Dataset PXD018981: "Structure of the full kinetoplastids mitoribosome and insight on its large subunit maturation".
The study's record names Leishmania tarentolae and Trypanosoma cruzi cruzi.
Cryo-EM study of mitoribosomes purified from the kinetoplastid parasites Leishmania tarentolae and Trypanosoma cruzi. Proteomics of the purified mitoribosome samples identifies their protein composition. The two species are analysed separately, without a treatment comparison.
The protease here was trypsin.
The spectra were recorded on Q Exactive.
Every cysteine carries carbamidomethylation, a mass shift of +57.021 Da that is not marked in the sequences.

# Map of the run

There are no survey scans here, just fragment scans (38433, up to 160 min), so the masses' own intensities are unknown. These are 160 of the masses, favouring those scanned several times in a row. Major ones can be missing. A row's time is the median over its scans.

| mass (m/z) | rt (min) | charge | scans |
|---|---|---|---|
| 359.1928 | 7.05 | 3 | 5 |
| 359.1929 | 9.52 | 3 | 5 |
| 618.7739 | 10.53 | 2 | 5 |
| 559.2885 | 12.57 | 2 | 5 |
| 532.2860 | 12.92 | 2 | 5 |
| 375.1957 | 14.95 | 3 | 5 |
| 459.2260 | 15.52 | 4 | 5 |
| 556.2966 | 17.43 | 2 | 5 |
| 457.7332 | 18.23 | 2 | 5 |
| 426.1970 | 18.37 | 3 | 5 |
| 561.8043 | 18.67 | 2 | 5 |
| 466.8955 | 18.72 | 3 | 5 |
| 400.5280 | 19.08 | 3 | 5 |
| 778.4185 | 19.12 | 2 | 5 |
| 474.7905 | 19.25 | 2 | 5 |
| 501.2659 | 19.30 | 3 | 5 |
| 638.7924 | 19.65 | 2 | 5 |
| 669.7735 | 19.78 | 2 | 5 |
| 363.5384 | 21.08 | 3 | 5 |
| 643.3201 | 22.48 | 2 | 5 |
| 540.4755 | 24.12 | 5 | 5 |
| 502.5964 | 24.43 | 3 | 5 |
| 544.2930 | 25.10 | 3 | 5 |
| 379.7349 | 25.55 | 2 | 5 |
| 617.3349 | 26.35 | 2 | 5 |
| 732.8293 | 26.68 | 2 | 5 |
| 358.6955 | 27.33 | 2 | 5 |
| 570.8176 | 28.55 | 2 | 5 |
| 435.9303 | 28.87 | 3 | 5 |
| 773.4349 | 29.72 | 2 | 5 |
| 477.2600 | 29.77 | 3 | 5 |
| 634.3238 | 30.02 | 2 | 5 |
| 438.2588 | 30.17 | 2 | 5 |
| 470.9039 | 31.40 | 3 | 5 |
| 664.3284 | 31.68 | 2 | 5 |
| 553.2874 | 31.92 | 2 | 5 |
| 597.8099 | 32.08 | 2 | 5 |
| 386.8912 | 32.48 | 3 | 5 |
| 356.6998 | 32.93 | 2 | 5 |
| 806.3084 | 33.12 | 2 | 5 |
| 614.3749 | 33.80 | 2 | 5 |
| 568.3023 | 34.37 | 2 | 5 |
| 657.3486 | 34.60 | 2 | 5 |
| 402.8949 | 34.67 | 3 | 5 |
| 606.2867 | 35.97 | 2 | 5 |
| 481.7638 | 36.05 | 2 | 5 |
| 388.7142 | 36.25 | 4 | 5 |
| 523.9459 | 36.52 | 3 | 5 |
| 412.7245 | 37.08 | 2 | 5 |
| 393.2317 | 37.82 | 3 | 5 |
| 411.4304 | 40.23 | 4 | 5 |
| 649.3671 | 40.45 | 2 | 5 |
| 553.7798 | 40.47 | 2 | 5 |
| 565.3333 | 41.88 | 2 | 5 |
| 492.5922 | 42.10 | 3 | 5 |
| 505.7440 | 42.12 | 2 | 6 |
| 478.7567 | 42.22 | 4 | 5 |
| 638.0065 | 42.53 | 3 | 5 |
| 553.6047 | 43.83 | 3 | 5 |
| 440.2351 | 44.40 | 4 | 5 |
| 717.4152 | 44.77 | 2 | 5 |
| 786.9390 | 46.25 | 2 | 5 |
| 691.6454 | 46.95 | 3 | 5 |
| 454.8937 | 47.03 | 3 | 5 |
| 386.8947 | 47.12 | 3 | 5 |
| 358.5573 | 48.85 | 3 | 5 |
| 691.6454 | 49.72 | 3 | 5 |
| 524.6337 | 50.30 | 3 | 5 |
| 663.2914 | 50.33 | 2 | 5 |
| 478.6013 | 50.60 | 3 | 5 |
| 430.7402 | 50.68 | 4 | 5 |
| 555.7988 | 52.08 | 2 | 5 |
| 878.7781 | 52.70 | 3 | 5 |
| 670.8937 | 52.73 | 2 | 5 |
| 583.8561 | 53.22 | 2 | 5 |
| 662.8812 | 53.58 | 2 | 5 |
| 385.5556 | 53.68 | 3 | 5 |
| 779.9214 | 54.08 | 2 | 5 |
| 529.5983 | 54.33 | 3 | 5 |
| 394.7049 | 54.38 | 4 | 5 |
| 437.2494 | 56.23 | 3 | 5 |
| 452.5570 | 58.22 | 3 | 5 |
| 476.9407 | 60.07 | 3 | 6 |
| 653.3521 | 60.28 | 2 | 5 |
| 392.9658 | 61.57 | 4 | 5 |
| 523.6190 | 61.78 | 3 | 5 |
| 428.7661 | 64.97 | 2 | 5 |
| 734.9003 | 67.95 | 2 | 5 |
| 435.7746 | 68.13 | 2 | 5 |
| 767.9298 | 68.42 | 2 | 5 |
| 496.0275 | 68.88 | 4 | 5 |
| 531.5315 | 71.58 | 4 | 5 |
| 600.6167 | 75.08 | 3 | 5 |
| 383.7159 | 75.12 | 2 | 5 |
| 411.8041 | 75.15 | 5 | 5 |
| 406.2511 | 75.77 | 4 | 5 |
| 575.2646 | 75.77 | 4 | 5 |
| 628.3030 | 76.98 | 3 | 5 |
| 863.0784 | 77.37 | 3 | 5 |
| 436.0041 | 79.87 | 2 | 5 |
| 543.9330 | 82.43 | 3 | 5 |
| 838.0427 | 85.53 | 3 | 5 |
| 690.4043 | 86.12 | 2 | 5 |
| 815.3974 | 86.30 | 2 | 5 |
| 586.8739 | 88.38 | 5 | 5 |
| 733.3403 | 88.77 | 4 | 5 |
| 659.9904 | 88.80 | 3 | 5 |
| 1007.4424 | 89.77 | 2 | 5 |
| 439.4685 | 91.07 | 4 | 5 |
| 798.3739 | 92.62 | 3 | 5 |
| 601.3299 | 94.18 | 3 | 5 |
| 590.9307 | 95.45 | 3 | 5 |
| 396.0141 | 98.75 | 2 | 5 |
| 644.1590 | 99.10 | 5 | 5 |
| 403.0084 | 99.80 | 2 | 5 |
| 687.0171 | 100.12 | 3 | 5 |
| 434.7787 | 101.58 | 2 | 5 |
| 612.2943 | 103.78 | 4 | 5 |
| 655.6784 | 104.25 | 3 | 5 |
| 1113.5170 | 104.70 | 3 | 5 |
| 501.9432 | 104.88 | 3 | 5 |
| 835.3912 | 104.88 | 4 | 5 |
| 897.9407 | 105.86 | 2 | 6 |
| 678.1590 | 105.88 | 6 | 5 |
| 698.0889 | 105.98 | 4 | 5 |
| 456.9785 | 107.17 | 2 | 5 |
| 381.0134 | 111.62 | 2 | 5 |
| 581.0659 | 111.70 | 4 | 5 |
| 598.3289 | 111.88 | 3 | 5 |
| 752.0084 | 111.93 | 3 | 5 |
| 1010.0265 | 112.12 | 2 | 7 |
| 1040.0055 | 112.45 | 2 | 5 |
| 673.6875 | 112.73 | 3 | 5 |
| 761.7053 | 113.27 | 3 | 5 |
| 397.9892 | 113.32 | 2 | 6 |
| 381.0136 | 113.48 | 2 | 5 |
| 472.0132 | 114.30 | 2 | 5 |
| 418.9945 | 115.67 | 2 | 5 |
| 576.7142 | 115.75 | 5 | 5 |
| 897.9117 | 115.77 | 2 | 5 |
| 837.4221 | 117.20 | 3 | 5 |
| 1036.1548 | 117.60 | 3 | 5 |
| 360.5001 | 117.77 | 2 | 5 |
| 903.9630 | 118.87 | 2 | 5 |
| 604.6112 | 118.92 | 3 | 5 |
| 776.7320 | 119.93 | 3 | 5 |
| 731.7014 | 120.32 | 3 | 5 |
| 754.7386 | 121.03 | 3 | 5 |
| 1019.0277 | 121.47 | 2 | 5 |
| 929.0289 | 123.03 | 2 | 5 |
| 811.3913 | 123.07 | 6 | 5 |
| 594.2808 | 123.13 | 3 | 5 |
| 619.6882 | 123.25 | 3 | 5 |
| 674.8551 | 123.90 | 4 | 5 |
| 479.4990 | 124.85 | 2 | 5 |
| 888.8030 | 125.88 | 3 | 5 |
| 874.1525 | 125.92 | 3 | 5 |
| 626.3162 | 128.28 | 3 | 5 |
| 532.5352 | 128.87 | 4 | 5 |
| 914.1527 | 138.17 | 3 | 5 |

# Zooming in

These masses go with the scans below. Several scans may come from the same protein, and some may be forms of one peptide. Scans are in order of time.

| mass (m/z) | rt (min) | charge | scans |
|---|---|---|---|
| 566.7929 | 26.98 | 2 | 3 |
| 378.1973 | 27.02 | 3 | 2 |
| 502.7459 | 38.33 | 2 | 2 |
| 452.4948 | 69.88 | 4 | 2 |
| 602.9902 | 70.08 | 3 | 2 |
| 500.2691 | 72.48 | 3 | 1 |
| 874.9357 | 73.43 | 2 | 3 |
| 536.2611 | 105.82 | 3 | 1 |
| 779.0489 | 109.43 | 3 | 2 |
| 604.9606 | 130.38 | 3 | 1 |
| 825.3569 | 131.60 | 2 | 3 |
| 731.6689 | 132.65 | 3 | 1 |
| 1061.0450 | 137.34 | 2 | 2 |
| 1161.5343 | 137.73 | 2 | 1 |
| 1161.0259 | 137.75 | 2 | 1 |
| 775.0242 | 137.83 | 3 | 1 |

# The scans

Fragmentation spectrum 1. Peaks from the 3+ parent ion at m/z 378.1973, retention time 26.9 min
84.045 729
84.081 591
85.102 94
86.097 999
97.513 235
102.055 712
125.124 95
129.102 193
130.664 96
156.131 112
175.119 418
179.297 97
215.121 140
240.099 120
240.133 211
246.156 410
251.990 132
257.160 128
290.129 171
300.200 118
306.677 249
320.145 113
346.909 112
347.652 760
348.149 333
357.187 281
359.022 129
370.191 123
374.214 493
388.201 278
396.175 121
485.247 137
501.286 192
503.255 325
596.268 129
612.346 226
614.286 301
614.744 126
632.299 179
Plausible peptides: {"KQMIEEQAR": "firm, 99%"}
Source protein: Putative mitochondrial RNA binding complex 1 subunit (C3747_80g26, A0A2V2WL23, Trypanosoma cruzi)
Peak labels: 84.05 is imm(E-H2O), 84.08 is imm(K-NH3), 86.10 is imm(L/I), 102.06 is imm(E), 175.12 is y1, 240.13 is b2-NH3, 246.16 is y2, 257.16 is b2, 357.19 is y3-NH3, 370.19 is b3-H2O, 374.21 is y3, 388.20 is b3, 485.25 is y4-H2O, 501.29 is b4, 503.26 is y4, 614.29 is y5-H2O, 632.30 is y5

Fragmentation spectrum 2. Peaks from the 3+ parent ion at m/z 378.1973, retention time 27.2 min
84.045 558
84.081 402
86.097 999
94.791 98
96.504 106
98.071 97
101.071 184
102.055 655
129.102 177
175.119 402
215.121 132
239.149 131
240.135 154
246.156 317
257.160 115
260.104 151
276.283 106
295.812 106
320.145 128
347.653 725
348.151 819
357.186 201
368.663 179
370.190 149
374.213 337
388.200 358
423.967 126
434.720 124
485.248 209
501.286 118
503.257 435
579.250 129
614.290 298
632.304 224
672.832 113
The same precursor as scan 1 and at about the same time. Recurring here: that scan's b2, b3, b4, y1, y2, y3, y4 and y5.
Plausible peptides: {"KQMIEEQAR": "firm, 99%"}
Source protein: Putative mitochondrial RNA binding complex 1 subunit (C3747_80g26, A0A2V2WL23, Trypanosoma cruzi)
Peak labels: 84.05 is imm(E-H2O), 84.08 is imm(K-NH3), 86.10 is imm(L/I), 101.07 is imm(Q), 102.06 is imm(E), 175.12 is y1, 239.15 is b2-H2O, 240.14 is b2-NH3, 246.16 is y2, 257.16 is b2, 260.10 is int QM, 357.19 is y3-NH3, 370.19 is b3-H2O, 374.21 is y3, 388.20 is b3, 485.25 is y4-H2O, 501.29 is b4, 503.26 is y4, 614.29 is y5-H2O, 632.30 is y5

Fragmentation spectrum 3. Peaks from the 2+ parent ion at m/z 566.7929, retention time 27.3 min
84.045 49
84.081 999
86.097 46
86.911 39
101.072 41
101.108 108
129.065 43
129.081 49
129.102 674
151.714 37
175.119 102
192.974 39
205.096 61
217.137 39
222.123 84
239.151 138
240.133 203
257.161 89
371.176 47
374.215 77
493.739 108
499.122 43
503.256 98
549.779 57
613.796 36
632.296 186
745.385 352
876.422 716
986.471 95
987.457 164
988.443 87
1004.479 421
The same neutral mass as scan 1, at another charge and at about the same time. Shared peaks include scan 1's b2, y1, y3, y4 and y5.
Plausible peptides: {"KQMIEEQAR": "firm, 99%"}
Source protein: Putative mitochondrial RNA binding complex 1 subunit (C3747_80g26, A0A2V2WL23, Trypanosoma cruzi)
Peak labels: 84.05 is imm(E-H2O), 84.08 is imm(K-NH3), 86.10 is imm(L/I), 101.07 is imm(Q), 101.11 is a1, 175.12 is y1, 239.15 is b2-H2O, 240.13 is b2-NH3, 257.16 is b2, 371.18 is b3-NH3, 374.22 is y3, 493.74 is y8-H2O++, 503.26 is y4, 632.30 is y5, 745.39 is y6, 876.42 is y7, 986.47 is y8-H2O, 987.46 is y8-NH3, 1004.48 is y8

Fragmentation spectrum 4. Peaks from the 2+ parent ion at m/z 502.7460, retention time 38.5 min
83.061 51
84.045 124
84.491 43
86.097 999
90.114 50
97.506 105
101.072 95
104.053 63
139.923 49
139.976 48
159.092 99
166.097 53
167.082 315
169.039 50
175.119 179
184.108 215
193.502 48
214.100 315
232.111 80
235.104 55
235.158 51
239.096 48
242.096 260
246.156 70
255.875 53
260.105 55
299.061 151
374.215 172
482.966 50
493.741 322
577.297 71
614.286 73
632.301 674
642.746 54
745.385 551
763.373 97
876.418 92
Relative to scan 1, this peptide measures about 128.09 Da lighter. Recurring here: scan 1's y1, y2, y3 and y5. Shifted by that mass: that scan's b3 to 260.11 (b2 here).
Plausible peptides: {"QMIEEQAR": "firm, 99%"}
Source protein: Putative mitochondrial RNA binding complex 1 subunit (C3747_80g26, A0A2V2WL23, Trypanosoma cruzi)
Peak labels: 84.05 is imm(E-H2O), 86.10 is imm(L/I), 101.07 is a1, 104.05 is imm(M), 175.12 is y1, 232.11 is a2, 242.10 is b2-H2O, 246.16 is y2, 260.11 is b2, 374.22 is y3, 493.74 is parent-H2O++, 614.29 is y5-H2O, 632.30 is y5, 745.39 is y6, 876.42 is y7

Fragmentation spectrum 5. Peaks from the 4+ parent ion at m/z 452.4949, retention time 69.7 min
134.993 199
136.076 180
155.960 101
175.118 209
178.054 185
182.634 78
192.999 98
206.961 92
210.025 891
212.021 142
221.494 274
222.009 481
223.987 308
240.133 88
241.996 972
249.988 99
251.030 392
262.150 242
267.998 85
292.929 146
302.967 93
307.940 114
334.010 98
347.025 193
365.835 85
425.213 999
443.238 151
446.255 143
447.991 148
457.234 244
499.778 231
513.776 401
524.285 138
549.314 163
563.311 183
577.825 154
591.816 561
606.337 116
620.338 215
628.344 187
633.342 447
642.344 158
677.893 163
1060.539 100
Plausible peptides: {"NRVNSGRELVGTVYSR": "firm, 99%"}
Source protein: Putative mitochondrial RNA binding complex 1 subunit (C3747_80g26, A0A2V2WL23, Trypanosoma cruzi)
Peak labels: 136.08 is imm(Y), 175.12 is y1, 262.15 is y2, 425.21 is y3, 447.99 is parent-H2O++++, 457.23 is b8++, 513.78 is b9++, 524.29 is y4, 563.31 is b10++, 591.82 is b11++, 633.34 is b12-H2O++, 642.34 is b12++

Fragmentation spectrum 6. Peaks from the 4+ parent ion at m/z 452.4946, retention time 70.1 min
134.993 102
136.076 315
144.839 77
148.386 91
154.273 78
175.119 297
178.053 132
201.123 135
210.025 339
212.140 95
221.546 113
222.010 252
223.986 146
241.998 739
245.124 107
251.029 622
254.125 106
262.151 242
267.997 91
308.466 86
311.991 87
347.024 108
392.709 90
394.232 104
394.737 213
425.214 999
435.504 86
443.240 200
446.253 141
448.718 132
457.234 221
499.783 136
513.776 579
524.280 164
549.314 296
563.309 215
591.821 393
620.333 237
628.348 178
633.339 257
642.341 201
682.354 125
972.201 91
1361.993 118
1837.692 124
The same precursor as scan 5 and at about the same time. The peaks in common include that scan's b9++, b10++, b11++, b12++, y1, y2, y3 and y4.
Plausible peptides: {"NRVNSGRELVGTVYSR": "firm, 99%"}
Source protein: Putative mitochondrial RNA binding complex 1 subunit (C3747_80g26, A0A2V2WL23, Trypanosoma cruzi)
Peak labels: 136.08 is imm(Y), 175.12 is y1, 201.12 is int TV, 245.12 is y2-NH3, 254.13 is b2-NH3, 262.15 is y2, 392.71 is b7++, 425.21 is y3, 448.72 is b8-NH3++, 457.23 is b8++, 513.78 is b9++, 524.28 is y4, 563.31 is b10++, 591.82 is b11++, 633.34 is b12-H2O++, 642.34 is b12++, 682.35 is y6

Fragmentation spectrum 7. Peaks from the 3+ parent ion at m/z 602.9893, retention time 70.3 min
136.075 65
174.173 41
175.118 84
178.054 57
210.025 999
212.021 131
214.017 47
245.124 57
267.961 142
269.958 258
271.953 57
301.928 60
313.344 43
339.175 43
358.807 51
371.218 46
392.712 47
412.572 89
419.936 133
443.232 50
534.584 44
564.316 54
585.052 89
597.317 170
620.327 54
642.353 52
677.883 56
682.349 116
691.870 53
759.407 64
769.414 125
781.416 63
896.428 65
Same neutral mass as scan 6, at another charge and at about the same time. The peaks in common include that scan's b7++, b12++, y1 and y6.
Plausible peptides: {"NRVNSGRELVGTVYSR": "good, 90%"}
Source protein: Putative mitochondrial RNA binding complex 1 subunit (C3747_80g26, A0A2V2WL23, Trypanosoma cruzi)
Peak labels: 136.08 is imm(Y), 175.12 is y1, 245.12 is y2-NH3, 392.71 is b7++, 597.32 is parent-NH3+++, 642.35 is b12++, 682.35 is y6, 691.87 is b13++, 781.42 is y7, 896.43 is b8-NH3

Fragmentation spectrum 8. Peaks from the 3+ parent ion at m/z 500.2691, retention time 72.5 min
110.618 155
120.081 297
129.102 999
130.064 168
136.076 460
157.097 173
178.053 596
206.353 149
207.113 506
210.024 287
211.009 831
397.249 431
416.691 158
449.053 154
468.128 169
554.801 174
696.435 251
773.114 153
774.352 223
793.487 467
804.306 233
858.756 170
Plausible peptides: {"GVSFEDAPPPKLNK": "good, 90%"}
Source protein: Putative mitochondrial RNA binding complex 1 subunit (C3747_80g26, A0A2V2WL23, Trypanosoma cruzi)
Peak labels: 120.08 is imm(F), 129.10 is a2, 157.10 is b2, 397.25 is y7++, 554.80 is y10++, 696.44 is y6, 793.49 is y7

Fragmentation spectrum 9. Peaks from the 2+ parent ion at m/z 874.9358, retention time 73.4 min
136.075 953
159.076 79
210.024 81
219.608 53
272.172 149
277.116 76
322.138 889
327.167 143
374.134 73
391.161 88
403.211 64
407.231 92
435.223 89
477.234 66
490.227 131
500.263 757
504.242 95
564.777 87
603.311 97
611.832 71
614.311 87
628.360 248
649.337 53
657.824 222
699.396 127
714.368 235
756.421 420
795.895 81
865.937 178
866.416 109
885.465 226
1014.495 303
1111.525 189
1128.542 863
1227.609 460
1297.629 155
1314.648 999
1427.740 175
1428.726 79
Plausible peptides: {"TGYLSVNEEGAKPMPR": "firm, 99%"}
Source protein: Putative mitochondrial RNA binding complex 1 subunit (C3747_80g26, A0A2V2WL23, Trypanosoma cruzi)
Peak labels: 136.08 is imm(Y), 159.08 is b2, 272.17 is y2, 322.14 is b3, 403.21 is y3, 407.23 is a4, 435.22 is b4, 500.26 is y4, 504.24 is b5-H2O, 564.78 is y10++, 603.31 is b6-H2O, 614.31 is y11++, 628.36 is y5, 657.82 is y12++, 699.40 is y6, 714.37 is y13++, 756.42 is y7, 795.90 is y14++, 865.94 is parent-H2O++, 866.42 is parent-NH3++, 885.47 is y8, 1014.50 is y9, 1111.53 is y10-NH3, 1128.54 is y10, 1227.61 is y11, 1297.63 is y12-NH3, 1314.65 is y12, 1427.74 is y13

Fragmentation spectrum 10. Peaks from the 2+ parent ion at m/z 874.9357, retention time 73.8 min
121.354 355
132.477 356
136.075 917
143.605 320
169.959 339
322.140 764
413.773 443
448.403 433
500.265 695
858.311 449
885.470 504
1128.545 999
The same precursor as scan 9 and at about the same time. Recurring here: scan 9's b3, y4, y8 and y10.
Plausible peptides: {"TGYLSVNEEGAKPMPR": "good, 90%"}
Source protein: Putative mitochondrial RNA binding complex 1 subunit (C3747_80g26, A0A2V2WL23, Trypanosoma cruzi)
Peak labels: 136.08 is imm(Y), 322.14 is b3, 500.27 is y4, 885.47 is y8, 1128.55 is y10

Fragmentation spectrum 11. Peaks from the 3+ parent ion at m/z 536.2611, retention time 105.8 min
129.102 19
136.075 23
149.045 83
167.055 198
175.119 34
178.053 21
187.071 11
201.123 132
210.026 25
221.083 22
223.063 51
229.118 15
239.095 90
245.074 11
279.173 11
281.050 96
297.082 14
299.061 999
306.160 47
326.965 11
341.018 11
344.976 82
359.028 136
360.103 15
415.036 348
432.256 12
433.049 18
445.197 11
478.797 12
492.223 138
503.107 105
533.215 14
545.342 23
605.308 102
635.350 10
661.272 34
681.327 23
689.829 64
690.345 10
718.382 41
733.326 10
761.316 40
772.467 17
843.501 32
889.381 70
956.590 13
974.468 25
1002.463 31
Plausible peptides: {"DLSRCEQLLGEMR": "firm, 99%"}
Source protein: Putative mitochondrial RNA binding complex 1 subunit (C3747_80g26, A0A2V2WL23, Trypanosoma cruzi)
Peak labels: 175.12 is y1, 201.12 is a2, 229.12 is b2, 306.16 is y2, 445.20 is b7++, 492.22 is y4, 533.22 is int SRCE, 605.31 is y5, 681.33 is y11-NH3++, 689.83 is y11++, 718.38 is y6, 733.33 is a6, 761.32 is b6, 889.38 is b7, 974.47 is a8, 1002.46 is b8

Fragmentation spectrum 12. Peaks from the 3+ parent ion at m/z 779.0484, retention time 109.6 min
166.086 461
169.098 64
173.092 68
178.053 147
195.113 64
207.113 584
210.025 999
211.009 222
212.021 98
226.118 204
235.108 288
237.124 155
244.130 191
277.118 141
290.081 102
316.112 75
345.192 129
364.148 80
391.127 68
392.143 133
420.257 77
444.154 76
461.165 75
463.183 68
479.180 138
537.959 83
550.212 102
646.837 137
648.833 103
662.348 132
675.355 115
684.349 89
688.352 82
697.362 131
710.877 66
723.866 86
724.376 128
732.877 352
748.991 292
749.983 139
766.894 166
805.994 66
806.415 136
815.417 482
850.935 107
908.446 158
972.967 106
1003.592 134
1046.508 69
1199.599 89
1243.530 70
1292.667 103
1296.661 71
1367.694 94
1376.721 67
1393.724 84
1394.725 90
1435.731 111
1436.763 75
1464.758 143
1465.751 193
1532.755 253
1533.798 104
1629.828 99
Compared with scan 8, the neutral mass is about 836.34 Da heavier. Shifted by that mass, divided by the ion's charge: scan 8's y6 to 1532.76 (y13 here), y7 to 1629.83 (y14 here), y7++ to 815.42 (y14++ here), y10++ to 972.97 (y17++ here).
Plausible peptides: {"GVSFEDAPPPKLNKEVCETAF": "good, 90%"}
Source protein: Putative mitochondrial RNA binding complex 1 subunit (C3747_80g26, A0A2V2WL23, Trypanosoma cruzi)
Peak labels: 166.09 is y1, 226.12 is b3-H2O, 237.12 is y2, 244.13 is b3, 316.11 is int EDA, 364.15 is int SFE, 391.13 is int CET, 392.14 is int FED, 420.26 is int PPPK, 463.18 is int FEDA, 479.18 is int SFED, 766.89 is y13++, 806.42 is y14-H2O++, 815.42 is y14++, 850.94 is y15++, 908.45 is y16++, 972.97 is y17++, 1046.51 is y18++, 1435.73 is y12, 1532.76 is y13, 1629.83 is y14

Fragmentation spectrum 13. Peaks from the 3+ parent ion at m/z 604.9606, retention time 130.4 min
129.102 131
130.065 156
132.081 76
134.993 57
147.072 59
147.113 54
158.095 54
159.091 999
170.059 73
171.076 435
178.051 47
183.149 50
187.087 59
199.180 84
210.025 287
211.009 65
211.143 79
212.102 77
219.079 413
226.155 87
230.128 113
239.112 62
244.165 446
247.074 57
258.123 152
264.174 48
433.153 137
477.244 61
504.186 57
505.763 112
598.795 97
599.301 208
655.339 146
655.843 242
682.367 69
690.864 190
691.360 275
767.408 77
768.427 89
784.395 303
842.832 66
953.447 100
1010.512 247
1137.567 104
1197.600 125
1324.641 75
Plausible peptides: {"DMWALWGWHRTEPK": "firm, 99%"}
Source protein: Putative mitochondrial RNA binding complex 1 subunit (C3747_80g26, A0A2V2WL23, Trypanosoma cruzi)
Peak labels: 129.10 is y1-H2O, 147.11 is y1, 159.09 is imm(W), 219.08 is a2, 226.16 is y2-H2O, 230.13 is int WA-CO, 244.17 is y2, 247.07 is b2, 258.12 is int WA, 433.15 is b3, 477.24 is y7++, 504.19 is b4, 505.76 is y8++, 598.80 is y9++, 655.34 is y10++, 690.86 is y11++, 691.36 is y11++ isotope, 767.41 is y6, 1010.51 is y8

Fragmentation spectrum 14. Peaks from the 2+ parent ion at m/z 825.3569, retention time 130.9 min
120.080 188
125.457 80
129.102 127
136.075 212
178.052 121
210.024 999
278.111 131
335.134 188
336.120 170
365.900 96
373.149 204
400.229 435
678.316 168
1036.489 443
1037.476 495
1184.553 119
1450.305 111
Plausible peptides: {"YNGMFPFDYN(+0.98)GPAR": "good, 90%"}
Source protein: Putative mitochondrial RNA binding complex 1 subunit (C3747_80g26, A0A2V2WL23, Trypanosoma cruzi)
Peak labels: 120.08 is imm(F), 136.08 is imm(Y), 278.11 is b2, 335.13 is b3, 336.12 is int YN(+0.98)G, 400.23 is y4, 678.32 is y6, 1037.48 is y9, 1184.55 is y10

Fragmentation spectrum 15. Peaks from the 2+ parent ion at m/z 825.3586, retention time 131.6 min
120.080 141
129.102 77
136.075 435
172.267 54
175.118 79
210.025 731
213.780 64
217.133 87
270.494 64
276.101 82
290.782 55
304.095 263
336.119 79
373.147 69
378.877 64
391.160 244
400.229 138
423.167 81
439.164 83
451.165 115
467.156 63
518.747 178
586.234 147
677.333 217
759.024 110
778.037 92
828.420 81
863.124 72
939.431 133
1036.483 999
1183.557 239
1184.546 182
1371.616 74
Plausible peptides: {"YN(+0.98)GMFPFDYNGPAR": "good, 90%"}
Source protein: Putative mitochondrial RNA binding complex 1 subunit (C3747_80g26, A0A2V2WL23, Trypanosoma cruzi)
Peak labels: 120.08 is imm(F), 136.08 is imm(Y), 175.12 is y1, 304.10 is int N(+0.98)GM, 336.12 is b3, 400.23 is y4, 439.16 is a4, 451.17 is int N(+0.98)GMF, 467.16 is b4, 518.75 is y9++, 677.33 is y6, 939.43 is y8, 1036.48 is y9, 1183.56 is y10, 1371.62 is y12

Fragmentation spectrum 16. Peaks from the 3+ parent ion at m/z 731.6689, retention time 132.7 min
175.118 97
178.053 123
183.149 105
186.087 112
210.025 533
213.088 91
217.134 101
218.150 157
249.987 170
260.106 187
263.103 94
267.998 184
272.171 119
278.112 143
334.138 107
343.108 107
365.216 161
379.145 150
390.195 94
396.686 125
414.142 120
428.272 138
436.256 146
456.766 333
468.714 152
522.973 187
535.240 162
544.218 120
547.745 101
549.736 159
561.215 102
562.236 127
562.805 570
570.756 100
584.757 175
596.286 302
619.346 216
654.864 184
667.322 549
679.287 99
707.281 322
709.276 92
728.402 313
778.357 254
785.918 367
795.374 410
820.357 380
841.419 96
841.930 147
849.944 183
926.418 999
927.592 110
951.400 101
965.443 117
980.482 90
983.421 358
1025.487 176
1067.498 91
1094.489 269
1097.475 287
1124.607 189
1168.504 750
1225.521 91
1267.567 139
Plausible peptides: {"FGSDHYIYNAVMQACAFAK": "firm, 99%"}
Source protein: Putative mitochondrial RNA binding complex 1 subunit (C3747_80g26, A0A2V2WL23, Trypanosoma cruzi)
Peak labels: 186.09 is int NA, 218.15 is y2, 260.11 is int MQ, 278.11 is int YN, 365.22 is y3, 379.15 is int CAF, 436.26 is y4, 544.22 is b5, 584.76 is b10++, 596.29 is y5, 667.32 is y6, 679.29 is a6, 707.28 is b6, 778.36 is y7-NH3, 795.37 is y7, 820.36 is b7, 926.42 is y8, 983.42 is b8, 1025.49 is y9, 1097.48 is b9, 1168.50 is b10, 1267.57 is b11

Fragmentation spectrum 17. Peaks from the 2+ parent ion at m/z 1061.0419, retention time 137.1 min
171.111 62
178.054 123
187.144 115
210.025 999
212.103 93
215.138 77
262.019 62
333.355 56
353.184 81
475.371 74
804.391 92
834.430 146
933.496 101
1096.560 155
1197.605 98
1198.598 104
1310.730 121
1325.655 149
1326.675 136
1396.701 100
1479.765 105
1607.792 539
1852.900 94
Plausible peptides: {"TIGLEPNAQTYVNMMLAVR": "good, 90%"}
Source protein: Putative mitochondrial RNA binding complex 1 subunit (C3747_80g26, A0A2V2WL23, Trypanosoma cruzi)
Peak labels: 171.11 is int IG, 187.14 is a2, 212.10 is int PN, 215.14 is b2, 834.43 is y7, 933.50 is y8, 1096.56 is y9, 1197.61 is y10, 1198.60 is y10 isotope, 1325.66 is y11, 1396.70 is y12, 1607.79 is y14

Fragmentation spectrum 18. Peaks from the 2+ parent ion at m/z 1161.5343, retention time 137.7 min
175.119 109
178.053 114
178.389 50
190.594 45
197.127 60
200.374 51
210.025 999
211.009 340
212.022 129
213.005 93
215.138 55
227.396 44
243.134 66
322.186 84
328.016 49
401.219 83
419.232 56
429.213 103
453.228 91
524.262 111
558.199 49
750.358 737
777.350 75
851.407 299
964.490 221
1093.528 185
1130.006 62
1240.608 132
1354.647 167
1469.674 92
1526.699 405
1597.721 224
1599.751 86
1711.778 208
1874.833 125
Plausible peptides: {"EIGFYNAGDNFELTPEAMFR picked at isotope +1": "firm, 99%"}
Source protein: Putative mitochondrial RNA binding complex 1 subunit (C3747_80g26, A0A2V2WL23, Trypanosoma cruzi)
Peak labels: 175.12 is y1, 215.14 is a2, 243.13 is b2, 322.19 is y2, 429.21 is b4-H2O, 453.23 is y3, 524.26 is y4, 750.36 is y6, 777.35 is b7-H2O, 851.41 is y7, 964.49 is y8, 1093.53 is y9, 1240.61 is y10, 1354.65 is y11, 1469.67 is y12, 1526.70 is y13, 1597.72 is y14, 1711.78 is y15, 1874.83 is y16

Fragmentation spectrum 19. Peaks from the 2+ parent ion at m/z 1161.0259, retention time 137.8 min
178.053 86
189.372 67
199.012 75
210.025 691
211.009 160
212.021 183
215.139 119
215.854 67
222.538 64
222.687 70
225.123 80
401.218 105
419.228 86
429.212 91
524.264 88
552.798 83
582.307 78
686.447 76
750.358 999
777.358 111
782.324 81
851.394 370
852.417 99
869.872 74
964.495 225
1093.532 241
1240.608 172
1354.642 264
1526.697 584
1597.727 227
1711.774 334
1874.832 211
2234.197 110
Plausible peptides: {"EIGFYNAGDNFELTPEAMFR": "firm, 99%"}
Source protein: Putative mitochondrial RNA binding complex 1 subunit (C3747_80g26, A0A2V2WL23, Trypanosoma cruzi)
Peak labels: 215.14 is a2, 225.12 is b2-H2O, 429.21 is b4-H2O, 524.26 is y4, 750.36 is y6, 777.36 is b7-H2O, 964.50 is y8, 1093.53 is y9, 1240.61 is y10, 1354.64 is y11, 1526.70 is y13, 1597.73 is y14, 1711.77 is y15, 1874.83 is y16

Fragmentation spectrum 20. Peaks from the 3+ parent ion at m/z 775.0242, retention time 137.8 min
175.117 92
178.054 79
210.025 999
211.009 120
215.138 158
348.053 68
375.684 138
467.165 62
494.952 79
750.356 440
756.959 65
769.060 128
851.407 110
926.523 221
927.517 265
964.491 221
Plausible peptides: {"EIGFYNAGDNFELTPEAMFR picked at isotope +2": "tentative, 55%", "other": "tentative, 45%"}
Source protein: Putative mitochondrial RNA binding complex 1 subunit (C3747_80g26, A0A2V2WL23, Trypanosoma cruzi), if the peptide is right
Peak labels: 175.12 is y1, 215.14 is a2, 375.68 is y6++, 750.36 is y6, 851.41 is y7, 964.49 is y8

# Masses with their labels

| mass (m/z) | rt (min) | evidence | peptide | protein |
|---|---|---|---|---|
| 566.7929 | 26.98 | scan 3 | KQMIEEQAR | Putative mitochondrial RNA binding complex 1 subunit (A0A2V2WL23) |
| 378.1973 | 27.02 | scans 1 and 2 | KQMIEEQAR | Putative mitochondrial RNA binding complex 1 subunit (A0A2V2WL23) |
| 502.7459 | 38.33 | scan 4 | QMIEEQAR | Putative mitochondrial RNA binding complex 1 subunit (A0A2V2WL23) |
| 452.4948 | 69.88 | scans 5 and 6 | NRVNSGRELVGTVYSR | Putative mitochondrial RNA binding complex 1 subunit (A0A2V2WL23) |
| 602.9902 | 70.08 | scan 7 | NRVNSGRELVGTVYSR | Putative mitochondrial RNA binding complex 1 subunit (A0A2V2WL23) |
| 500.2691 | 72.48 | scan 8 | GVSFEDAPPPKLNK | Putative mitochondrial RNA binding complex 1 subunit (A0A2V2WL23) |
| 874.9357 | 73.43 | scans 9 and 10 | TGYLSVNEEGAKPMPR | Putative mitochondrial RNA binding complex 1 subunit (A0A2V2WL23) |
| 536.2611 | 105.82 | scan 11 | DLSRCEQLLGEMR | Putative mitochondrial RNA binding complex 1 subunit (A0A2V2WL23) |
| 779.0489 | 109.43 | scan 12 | GVSFEDAPPPKLNKEVCETAF | Putative mitochondrial RNA binding complex 1 subunit (A0A2V2WL23) |
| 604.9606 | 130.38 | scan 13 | DMWALWGWHRTEPK | Putative mitochondrial RNA binding complex 1 subunit (A0A2V2WL23) |
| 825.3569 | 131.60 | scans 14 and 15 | YN(+0.98)GMFPFDYNGPAR | Putative mitochondrial RNA binding complex 1 subunit (A0A2V2WL23) |
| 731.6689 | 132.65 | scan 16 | FGSDHYIYNAVMQACAFAK | Putative mitochondrial RNA binding complex 1 subunit (A0A2V2WL23) |
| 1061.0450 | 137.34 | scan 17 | TIGLEPNAQTYVNMMLAVR | Putative mitochondrial RNA binding complex 1 subunit (A0A2V2WL23) |
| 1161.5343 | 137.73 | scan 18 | EIGFYNAGDNFELTPEAMFR picked at isotope +1 | Putative mitochondrial RNA binding complex 1 subunit (A0A2V2WL23) |
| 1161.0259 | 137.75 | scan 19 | EIGFYNAGDNFELTPEAMFR | Putative mitochondrial RNA binding complex 1 subunit (A0A2V2WL23) |
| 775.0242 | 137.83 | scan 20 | EIGFYNAGDNFELTPEAMFR picked at isotope +2 (uncertain) | Putative mitochondrial RNA binding complex 1 subunit (A0A2V2WL23), if the peptide is right |

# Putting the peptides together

- Scans 1, 2, 3, 4, 5, 6, 7, 8, 9, 10, 11, 12, 13, 14, 15, 16, 17, 18 and 19: 12 peptides of Putative mitochondrial RNA binding complex 1 subunit (C3747_80g26, A0A2V2WL23, Trypanosoma cruzi). These scans cover residues 72-91, 140-190, 239-268, 273-297, 306-319 and 322-342 of its 342 residues. Scan 20 may belong here too.